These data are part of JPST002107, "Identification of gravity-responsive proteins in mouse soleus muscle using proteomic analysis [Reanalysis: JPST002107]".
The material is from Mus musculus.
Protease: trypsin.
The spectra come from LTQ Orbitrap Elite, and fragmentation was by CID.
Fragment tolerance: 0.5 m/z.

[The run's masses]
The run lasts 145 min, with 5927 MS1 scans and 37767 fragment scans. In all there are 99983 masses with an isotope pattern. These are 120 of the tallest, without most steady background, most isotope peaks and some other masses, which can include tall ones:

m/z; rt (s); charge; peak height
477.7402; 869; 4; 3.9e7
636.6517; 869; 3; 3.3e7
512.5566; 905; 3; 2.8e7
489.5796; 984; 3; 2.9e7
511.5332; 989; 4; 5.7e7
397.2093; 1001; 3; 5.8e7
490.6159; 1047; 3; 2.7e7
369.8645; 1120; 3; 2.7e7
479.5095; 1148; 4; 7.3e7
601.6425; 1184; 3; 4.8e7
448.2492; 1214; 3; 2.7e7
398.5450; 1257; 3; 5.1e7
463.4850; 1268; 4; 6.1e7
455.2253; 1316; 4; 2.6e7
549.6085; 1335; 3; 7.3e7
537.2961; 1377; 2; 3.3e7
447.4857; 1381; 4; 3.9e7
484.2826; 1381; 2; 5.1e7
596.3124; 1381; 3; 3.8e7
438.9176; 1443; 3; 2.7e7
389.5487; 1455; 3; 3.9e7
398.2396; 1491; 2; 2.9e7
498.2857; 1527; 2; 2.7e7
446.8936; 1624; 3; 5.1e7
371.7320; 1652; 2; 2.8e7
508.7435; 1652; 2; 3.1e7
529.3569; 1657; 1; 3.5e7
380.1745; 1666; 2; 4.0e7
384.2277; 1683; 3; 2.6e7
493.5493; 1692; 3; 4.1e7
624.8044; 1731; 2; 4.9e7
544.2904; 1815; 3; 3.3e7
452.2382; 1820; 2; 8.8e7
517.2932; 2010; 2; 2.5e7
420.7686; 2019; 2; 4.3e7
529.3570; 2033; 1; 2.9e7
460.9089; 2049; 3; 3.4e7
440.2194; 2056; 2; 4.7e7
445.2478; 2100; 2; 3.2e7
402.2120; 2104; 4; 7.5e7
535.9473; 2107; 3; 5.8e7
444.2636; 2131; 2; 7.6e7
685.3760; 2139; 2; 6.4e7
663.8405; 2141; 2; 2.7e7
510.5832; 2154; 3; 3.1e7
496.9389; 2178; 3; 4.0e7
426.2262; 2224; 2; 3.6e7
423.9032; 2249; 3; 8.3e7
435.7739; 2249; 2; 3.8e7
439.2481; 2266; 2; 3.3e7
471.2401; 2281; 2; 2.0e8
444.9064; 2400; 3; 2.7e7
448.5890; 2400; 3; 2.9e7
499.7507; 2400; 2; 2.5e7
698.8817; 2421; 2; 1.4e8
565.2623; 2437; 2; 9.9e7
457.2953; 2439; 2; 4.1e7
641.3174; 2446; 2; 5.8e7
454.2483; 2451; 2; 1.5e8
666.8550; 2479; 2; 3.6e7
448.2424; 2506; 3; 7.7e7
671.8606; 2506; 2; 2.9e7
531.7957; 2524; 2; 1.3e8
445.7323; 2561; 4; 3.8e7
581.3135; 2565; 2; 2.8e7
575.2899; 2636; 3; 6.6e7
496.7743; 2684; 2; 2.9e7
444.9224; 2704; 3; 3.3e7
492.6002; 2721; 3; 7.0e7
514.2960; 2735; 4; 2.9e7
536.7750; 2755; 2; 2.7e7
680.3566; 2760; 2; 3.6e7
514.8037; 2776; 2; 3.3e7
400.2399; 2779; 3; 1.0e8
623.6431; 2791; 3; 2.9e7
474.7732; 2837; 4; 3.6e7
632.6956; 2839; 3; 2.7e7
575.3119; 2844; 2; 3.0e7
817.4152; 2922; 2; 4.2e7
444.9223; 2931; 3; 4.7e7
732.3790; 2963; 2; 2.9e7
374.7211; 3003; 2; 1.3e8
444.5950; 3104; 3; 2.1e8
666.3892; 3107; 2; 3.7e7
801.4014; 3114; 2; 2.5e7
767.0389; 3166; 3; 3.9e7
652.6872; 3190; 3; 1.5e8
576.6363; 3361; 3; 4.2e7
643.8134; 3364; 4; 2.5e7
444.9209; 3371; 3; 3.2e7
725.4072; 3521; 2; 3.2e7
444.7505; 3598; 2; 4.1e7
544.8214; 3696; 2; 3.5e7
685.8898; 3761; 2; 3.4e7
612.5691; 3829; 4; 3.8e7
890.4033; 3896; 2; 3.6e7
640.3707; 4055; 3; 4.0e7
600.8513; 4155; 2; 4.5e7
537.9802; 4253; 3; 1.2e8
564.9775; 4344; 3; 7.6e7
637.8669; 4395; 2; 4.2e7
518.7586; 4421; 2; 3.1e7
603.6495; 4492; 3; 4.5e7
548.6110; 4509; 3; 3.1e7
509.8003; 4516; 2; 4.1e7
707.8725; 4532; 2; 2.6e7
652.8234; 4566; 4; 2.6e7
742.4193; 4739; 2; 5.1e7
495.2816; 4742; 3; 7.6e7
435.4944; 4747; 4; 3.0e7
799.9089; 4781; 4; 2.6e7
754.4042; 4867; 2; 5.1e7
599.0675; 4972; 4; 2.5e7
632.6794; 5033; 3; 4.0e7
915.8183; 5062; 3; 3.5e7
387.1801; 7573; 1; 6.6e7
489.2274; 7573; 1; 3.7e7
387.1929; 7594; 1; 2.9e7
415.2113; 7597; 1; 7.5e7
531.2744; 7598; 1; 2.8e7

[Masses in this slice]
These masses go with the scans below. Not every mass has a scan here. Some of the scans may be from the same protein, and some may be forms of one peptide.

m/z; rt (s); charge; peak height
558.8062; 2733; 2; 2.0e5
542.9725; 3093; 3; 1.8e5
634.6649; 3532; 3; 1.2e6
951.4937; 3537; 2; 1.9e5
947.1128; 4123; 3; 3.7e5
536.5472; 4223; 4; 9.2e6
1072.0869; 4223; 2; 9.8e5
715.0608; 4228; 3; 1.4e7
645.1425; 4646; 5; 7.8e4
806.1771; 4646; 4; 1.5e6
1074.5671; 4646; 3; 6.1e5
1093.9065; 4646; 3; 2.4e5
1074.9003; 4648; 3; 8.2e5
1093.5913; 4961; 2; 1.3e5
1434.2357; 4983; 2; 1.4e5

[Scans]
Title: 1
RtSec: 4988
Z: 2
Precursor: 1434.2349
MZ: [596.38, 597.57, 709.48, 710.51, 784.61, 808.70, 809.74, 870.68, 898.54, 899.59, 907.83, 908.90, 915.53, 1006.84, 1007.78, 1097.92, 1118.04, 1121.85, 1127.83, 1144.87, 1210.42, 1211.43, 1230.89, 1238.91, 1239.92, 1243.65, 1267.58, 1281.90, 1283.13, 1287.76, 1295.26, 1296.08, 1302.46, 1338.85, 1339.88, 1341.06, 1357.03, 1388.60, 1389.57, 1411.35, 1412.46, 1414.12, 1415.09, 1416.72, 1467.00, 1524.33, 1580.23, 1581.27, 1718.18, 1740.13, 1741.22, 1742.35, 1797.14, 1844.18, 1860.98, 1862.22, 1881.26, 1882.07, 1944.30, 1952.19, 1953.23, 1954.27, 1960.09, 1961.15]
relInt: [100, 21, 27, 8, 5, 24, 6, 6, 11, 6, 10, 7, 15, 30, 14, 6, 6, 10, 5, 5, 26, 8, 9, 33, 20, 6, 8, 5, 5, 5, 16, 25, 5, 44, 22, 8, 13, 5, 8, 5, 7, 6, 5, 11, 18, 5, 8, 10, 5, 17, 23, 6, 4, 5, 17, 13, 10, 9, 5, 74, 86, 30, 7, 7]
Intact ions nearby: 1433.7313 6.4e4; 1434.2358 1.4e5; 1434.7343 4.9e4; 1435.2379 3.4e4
Fragment matches: nothing assigned
Rank 1: no peptide assigned

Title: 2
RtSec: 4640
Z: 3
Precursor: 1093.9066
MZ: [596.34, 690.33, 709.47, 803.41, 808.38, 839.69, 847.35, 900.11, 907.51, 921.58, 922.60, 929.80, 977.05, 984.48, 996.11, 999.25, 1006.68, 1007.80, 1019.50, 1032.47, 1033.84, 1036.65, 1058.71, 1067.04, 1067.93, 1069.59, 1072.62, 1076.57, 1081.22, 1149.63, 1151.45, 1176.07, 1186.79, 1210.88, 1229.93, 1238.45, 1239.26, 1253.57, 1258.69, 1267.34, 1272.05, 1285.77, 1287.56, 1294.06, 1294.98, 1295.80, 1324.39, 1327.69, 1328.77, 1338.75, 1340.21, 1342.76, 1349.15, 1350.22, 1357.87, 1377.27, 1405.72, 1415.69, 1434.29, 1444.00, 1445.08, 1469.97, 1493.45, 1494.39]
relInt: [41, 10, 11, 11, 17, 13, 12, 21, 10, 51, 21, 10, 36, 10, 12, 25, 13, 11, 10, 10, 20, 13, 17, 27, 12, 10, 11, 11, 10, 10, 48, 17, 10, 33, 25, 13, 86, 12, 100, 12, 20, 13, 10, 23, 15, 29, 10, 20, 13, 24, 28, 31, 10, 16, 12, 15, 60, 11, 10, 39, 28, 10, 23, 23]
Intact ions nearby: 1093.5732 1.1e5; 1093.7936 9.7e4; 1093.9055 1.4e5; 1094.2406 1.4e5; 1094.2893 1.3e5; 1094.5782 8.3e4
Fragment matches: nothing assigned
Rank 1: no reliable match

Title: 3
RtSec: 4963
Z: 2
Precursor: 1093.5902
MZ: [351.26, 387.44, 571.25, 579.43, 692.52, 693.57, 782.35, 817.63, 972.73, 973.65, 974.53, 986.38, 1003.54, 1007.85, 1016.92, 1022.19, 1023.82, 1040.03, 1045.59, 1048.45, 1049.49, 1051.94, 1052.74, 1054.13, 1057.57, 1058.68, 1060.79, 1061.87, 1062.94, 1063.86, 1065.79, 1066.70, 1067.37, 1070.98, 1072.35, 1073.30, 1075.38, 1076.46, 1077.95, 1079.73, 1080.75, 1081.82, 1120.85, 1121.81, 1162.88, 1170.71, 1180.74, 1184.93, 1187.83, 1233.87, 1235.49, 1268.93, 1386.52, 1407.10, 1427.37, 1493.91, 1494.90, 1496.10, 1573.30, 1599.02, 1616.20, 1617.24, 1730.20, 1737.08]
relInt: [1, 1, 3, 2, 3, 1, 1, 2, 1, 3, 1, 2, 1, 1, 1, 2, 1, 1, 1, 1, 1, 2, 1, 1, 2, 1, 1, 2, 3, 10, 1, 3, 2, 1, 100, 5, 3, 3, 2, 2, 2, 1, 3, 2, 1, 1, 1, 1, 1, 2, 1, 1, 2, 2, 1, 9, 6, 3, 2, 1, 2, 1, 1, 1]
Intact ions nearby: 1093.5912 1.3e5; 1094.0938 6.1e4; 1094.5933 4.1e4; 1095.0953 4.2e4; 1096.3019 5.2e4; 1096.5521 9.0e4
Fragment matches: y(9) 973.65, y(10) 1120.85, b(5) 571.25, b(9) 1066.70, y(9) 13C 974.53, y(10) 13C 1121.81
Rank 1: HGVYNPNK[+43.0058]IFGVTTLDIVR
Estimated probability: 40%
Other candidates: anything else 60%
From: Malate dehydrogenase, mitochondrial (Mdh2, P08249), if the peptide is right

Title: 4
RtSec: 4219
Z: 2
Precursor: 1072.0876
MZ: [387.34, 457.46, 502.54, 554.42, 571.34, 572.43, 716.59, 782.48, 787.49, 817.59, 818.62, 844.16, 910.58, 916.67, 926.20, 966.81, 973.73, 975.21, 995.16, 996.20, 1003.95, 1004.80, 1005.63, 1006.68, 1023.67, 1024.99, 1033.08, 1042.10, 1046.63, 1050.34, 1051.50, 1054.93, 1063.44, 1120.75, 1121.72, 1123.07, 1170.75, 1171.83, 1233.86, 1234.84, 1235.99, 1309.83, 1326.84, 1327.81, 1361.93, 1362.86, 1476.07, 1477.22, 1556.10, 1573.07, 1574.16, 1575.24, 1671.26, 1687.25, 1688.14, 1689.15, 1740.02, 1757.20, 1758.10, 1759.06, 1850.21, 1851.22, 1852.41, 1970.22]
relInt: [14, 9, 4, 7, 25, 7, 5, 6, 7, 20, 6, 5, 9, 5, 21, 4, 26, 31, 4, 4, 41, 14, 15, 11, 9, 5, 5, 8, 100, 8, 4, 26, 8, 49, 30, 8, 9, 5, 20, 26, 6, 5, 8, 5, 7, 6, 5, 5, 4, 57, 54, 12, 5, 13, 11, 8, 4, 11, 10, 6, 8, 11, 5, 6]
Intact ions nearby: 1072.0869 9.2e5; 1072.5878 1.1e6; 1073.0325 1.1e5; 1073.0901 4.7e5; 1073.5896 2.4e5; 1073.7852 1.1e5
Fragment matches: y(3) 387.34, y(4) 502.54, y(6) 716.59, y(7) 817.59, y(8) 916.67, y(9) 973.73, y(10) 1120.75, y(11) 1233.86, y(12) 1361.93, y(13) 1476.07, y(14) 1573.07, y(15) 1687.25, y(15)(2+) 844.16, y(16) 1850.21, y(17)(2+) 975.21, y(18)(2+) 1003.95, b(4) 457.46, b(5) 571.34, b(7) 782.48, b(8) 910.58, b(9) 1023.67, b(10) 1170.75, b(12) 1326.84, b(16) 1757.20, y(14)-NH3 1556.10, b(5)-NH3 554.42, b(9)-H2O 1005.63, b(12)-NH3 1309.83, b(16)-NH3 1740.02, precursor-H2O(2+) 1063.44, b(5) 13C 572.43, y(7) 13C 818.62, y(10) 13C 1121.72, b(10) 13C 1171.83, b(12) 13C 1327.81, y(12) 13C 1362.86, y(13) 13C 1477.22, y(14) 13C 1574.16, y(15) 13C 1688.14, b(16) 13C 1758.10, y(16) 13C 1851.22
Rank 1: HGVYNPNKIFGVTTLDIVR
Estimated probability: 99%
From: Malate dehydrogenase, mitochondrial (Mdh2, P08249)

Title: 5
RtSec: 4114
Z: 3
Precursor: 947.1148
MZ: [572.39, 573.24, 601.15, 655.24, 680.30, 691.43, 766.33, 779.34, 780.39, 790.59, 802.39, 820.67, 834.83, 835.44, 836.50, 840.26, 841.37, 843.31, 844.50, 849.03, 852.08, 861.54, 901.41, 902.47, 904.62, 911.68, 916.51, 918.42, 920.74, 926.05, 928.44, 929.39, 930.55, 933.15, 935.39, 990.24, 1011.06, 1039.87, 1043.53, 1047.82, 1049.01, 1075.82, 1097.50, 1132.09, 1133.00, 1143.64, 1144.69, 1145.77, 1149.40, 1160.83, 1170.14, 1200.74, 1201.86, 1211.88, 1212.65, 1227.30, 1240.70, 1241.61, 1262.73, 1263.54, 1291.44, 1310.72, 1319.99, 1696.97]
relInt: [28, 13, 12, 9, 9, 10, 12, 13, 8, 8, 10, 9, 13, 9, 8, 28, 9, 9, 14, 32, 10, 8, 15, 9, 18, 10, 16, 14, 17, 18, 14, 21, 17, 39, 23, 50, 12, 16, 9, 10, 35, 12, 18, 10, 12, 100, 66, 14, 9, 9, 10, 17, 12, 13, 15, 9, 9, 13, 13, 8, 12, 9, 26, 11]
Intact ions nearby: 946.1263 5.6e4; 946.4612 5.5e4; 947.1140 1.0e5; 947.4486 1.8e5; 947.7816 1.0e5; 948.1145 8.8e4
Fragment matches: y(6) 691.43, y(8) 904.62, y(11) 1143.64, y(11)(2+) 572.39, y(14)(2+) 766.33, y(15)(2+) 852.08, y(16)(2+) 916.51, y(17)(2+) 990.24, y(18)(2+) 1039.87, y(20)(2+) 1160.83, y(21)(2+) 1240.70, y(24)(3+) 928.44, b(14)(2+) 849.03, b(16)(2+) 933.15, y(7) or b(13)-H2O(2+) 790.59, b(8) or y(22)(3+) 861.54, y(22)(2+) or b(11)-H2O 1291.44, y(11) 13C 1144.69
Rank 1: GSNTC[+57.0215]ELVFED[+57.0215]C[+57.0215]KVPAANVLSQESK
Estimated probability: 40%
Other candidates: GSNTC[+57.0215]ELVFEDC[+57.0215]K[+57.0215]VPAANVLSQESK 25%; [+57.0215]-GSNTC[+57.0215]ELVFEDC[+57.0215]KVPAANVLSQESK 15%; GSNTC[+57.0215]ELVFE[+57.0215]DC[+57.0215]KVPAANVLSQESK 10%; anything else 10%
From: Isovaleryl-CoA dehydrogenase, mitochondrial (Ivd, Q9JHI5)

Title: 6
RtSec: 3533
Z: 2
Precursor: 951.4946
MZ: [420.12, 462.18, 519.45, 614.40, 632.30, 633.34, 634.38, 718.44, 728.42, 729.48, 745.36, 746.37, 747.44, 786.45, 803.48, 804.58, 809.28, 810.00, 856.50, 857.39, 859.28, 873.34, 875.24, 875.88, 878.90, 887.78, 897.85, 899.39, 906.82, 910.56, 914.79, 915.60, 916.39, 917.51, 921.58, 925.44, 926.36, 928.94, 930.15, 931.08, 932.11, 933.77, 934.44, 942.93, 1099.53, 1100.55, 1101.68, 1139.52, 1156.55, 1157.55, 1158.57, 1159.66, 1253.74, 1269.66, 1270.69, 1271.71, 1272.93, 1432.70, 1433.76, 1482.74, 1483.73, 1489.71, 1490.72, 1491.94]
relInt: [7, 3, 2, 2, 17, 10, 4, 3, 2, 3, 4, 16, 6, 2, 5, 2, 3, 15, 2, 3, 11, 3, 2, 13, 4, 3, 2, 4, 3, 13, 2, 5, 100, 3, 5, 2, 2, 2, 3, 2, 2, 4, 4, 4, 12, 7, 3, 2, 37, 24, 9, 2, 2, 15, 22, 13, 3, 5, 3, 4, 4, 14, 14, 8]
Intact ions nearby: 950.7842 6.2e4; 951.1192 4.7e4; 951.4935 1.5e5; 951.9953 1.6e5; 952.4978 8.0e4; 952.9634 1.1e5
Fragment matches: y(3) 420.12, y(5) 632.30, y(6) 745.36, y(7) 873.34, y(9) 1099.53, y(10) 1156.55, y(11) 1269.66, y(12) 1432.70, y(13) 1489.71, y(15)(2+) 859.28, y(16)(2+) 916.39, b(6) 633.34, b(7) 746.37, b(8) 803.48, b(12) 1270.69, b(14) 1482.74, b(7)-NH3 729.48, b(8)-NH3 786.45, b(12)-NH3 1253.74, a(7) 718.44, b(6) 13C 634.38, b(7) 13C 747.44, b(8) 13C 804.58, y(9) 13C 1100.55, b(12) 13C 1271.71, y(12) 13C 1433.76, b(14) 13C 1483.73, y(13) 13C 1490.72
Rank 1: ANVKGYLGPEQLPDC[+57.0215]LK
Estimated probability: 99%
From: Malate dehydrogenase, mitochondrial (Mdh2, P08249)

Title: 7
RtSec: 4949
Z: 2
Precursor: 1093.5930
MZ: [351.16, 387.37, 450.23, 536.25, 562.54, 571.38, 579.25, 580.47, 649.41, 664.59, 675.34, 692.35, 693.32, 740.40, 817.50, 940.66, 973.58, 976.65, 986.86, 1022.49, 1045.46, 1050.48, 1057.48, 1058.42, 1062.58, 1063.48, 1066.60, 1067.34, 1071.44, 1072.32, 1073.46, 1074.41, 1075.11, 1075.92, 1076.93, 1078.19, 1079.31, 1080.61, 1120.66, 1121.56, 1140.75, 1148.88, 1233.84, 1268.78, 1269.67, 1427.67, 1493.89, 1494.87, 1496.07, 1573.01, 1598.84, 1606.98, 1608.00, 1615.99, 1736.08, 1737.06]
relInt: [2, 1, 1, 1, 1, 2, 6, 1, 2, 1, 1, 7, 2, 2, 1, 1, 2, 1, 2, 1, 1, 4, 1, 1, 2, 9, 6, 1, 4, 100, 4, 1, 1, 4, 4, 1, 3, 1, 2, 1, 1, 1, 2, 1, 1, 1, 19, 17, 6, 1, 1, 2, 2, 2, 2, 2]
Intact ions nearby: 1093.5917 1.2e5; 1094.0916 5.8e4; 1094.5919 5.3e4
Fragment matches: y(10) 1120.66, b(9) 1066.60, y(10) 13C 1121.56
Rank 1: HGVYNPNK[+43.0058]IFGVTTLDIVR
Estimated probability: 35%
Other candidates: anything else 65%
From: Malate dehydrogenase, mitochondrial (Mdh2, P08249), if the peptide is right

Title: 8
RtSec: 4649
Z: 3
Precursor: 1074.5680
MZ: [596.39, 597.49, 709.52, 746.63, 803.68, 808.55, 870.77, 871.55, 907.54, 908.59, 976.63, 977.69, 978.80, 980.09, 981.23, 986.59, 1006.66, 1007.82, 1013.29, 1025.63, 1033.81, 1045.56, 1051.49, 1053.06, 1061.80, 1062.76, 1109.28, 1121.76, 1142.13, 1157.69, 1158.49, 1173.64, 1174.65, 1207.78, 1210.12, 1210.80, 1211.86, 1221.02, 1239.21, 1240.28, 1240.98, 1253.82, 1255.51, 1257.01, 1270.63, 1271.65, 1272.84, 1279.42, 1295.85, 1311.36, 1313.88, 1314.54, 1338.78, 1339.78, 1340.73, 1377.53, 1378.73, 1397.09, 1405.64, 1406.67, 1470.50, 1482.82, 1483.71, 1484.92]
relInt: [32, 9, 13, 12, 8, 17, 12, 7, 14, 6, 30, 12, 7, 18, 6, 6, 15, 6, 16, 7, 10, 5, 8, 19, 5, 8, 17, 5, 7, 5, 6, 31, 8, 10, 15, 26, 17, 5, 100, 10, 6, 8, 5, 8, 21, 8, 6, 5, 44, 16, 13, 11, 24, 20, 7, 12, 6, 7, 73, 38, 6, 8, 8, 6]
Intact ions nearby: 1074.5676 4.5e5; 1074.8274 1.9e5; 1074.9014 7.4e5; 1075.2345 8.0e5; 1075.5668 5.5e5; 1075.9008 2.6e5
Fragment matches: y(6) 596.39, y(7) 709.52, y(8) 808.55, y(9) 907.54, y(10) 1006.66, y(11) 1121.76, y(13) 1338.78, y(16)(2+) 870.77, y(18)(2+) 976.63, y(22)(2+) 1210.12, y(26)(2+) 1405.64, y(27)(3+) 980.09, y(28)(3+) 1013.29, b(11) 1157.69, b(12) 1270.63, b(14) 1482.82, b(22)(2+) 1207.78, b(24)(2+) 1313.88, y(6) 13C 597.49, y(9) 13C 908.59, y(10) 13C 1007.82, b(12) 13C 1271.65, b(14) 13C 1483.71
Rank 1: ANVKGYLGPEQLPDC[+57.0215]LKGC[+57.0215]DVVVIPAGVPR
Estimated probability: 90%
From: Malate dehydrogenase, mitochondrial (Mdh2, P08249)

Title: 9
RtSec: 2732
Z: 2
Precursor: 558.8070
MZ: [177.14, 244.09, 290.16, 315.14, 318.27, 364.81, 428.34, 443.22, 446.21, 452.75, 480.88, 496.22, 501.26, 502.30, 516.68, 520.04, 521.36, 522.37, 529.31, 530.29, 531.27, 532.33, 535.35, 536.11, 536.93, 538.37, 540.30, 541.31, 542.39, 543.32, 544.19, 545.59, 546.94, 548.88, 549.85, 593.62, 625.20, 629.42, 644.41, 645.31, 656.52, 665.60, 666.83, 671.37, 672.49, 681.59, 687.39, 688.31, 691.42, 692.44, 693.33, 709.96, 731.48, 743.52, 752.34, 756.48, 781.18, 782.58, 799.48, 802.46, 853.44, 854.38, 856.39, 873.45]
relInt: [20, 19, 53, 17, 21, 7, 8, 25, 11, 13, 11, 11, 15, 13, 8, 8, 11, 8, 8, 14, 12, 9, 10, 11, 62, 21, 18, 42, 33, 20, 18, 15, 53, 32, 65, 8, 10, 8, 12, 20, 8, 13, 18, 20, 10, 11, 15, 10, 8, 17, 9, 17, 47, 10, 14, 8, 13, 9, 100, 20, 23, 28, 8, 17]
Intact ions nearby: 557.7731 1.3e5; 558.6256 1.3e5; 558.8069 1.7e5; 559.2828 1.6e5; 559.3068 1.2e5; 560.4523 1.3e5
Fragment matches: y(2) 244.09, y(3) 315.14, y(5) 542.39, y(7) 799.48, b(2) 318.27, b(3) 446.21, b(6) 802.46, b(7) 873.45, b(7)-NH3 856.39, a(1) 177.14, a(2) 290.16, y(6) or b(5)-H2O 671.37, precursor-H2O(2+) 549.85
Rank 1: [+57.0215]-FLQENLAPK
Estimated probability: 55%
Other candidates: anything else 45%
From: Isovaleryl-CoA dehydrogenase, mitochondrial (Ivd, Q9JHI5), if the peptide is right

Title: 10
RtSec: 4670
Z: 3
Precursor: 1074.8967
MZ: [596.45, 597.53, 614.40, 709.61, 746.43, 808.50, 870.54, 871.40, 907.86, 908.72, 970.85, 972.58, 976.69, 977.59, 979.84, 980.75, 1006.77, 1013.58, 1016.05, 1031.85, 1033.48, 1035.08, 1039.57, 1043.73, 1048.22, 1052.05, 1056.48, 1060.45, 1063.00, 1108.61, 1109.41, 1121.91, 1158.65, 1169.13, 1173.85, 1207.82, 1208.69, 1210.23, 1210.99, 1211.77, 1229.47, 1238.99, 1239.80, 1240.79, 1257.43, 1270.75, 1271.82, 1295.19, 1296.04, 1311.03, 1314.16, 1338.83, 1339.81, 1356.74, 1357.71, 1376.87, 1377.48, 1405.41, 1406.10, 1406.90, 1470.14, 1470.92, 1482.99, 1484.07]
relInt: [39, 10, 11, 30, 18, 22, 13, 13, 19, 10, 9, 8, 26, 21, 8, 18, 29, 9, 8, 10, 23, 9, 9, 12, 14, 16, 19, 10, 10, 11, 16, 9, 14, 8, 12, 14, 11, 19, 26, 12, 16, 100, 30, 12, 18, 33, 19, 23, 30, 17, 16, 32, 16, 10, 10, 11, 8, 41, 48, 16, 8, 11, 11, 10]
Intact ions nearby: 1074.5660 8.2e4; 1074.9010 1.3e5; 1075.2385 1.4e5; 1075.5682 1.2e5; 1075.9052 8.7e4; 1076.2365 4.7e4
Fragment matches: y(6) 596.45, y(7) 709.61, y(8) 808.50, y(9) 907.86, y(10) 1006.77, y(11) 1121.91, y(13) 1338.83, y(18)(2+) 976.69, y(19)(2+) 1033.48, y(22)(2+) 1210.23, y(23)(2+) 1238.99, y(24)(2+) 1295.19, y(25)(2+) 1376.87, y(26)(2+) 1405.41, b(7) 746.43, b(12) 1270.75, b(14) 1482.99, b(20)(2+) 1108.61, b(22)(2+) 1207.82, b(23)(2+) 1257.43, b(24)(2+) 1314.16, y(6) 13C 597.53, y(9) 13C 908.72, b(12) 13C 1271.82, y(13) 13C 1339.81, b(14) 13C 1484.07
Rank 1: ANVKGYLGPEQLPDC[+57.0215]LKGC[+57.0215]DVVVIPAGVPR picked at isotope +1
Estimated probability: 65%
Other candidates: AN[+0.9840]VKGYLGPEQLPDC[+57.0215]LKGC[+57.0215]DVVVIPAGVPR 15%; ANVKGYLGPEQ[+0.9840]LPDC[+57.0215]LKGC[+57.0215]DVVVIPAGVPR 10%; anything else 10%
From: Malate dehydrogenase, mitochondrial (Mdh2, P08249)

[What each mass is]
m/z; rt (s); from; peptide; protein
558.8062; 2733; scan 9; [+57.0215]-FLQENLAPK (uncertain); Ivd, if the peptide is right
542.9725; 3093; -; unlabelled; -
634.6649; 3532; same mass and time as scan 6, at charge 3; ANVKGYLGPEQLPDC[+57.0215]LK; Mdh2
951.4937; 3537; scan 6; ANVKGYLGPEQLPDC[+57.0215]LK; Mdh2
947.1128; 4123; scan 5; GSNTC[+57.0215]ELVFED[+57.0215]C[+57.0215]KVPAANVLSQESK (site uncertain); Ivd
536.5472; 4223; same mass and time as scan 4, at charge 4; HGVYNPNKIFGVTTLDIVR; Mdh2
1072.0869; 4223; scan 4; HGVYNPNKIFGVTTLDIVR; Mdh2
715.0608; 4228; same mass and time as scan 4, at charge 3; HGVYNPNKIFGVTTLDIVR; Mdh2
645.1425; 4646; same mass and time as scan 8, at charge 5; ANVKGYLGPEQLPDC[+57.0215]LKGC[+57.0215]DVVVIPAGVPR; Mdh2
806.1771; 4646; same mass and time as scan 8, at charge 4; ANVKGYLGPEQLPDC[+57.0215]LKGC[+57.0215]DVVVIPAGVPR; Mdh2
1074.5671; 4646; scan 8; ANVKGYLGPEQLPDC[+57.0215]LKGC[+57.0215]DVVVIPAGVPR; Mdh2
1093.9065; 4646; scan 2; unlabelled; -
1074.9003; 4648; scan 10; ANVKGYLGPEQLPDC[+57.0215]LKGC[+57.0215]DVVVIPAGVPR picked at isotope +1 (modification uncertain); Mdh2
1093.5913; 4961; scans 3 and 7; HGVYNPNK[+43.0058]IFGVTTLDIVR (only a guess); Mdh2, if the peptide is right
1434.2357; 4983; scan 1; unlabelled; -

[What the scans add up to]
- Scans 4, 6, 8 and 10: 3 peptides of Malate dehydrogenase, mitochondrial (Mdh2, P08249). These scans cover residues 75-104 and 158-176 of its 338 residues. Scans 3 and 7 may belong here too.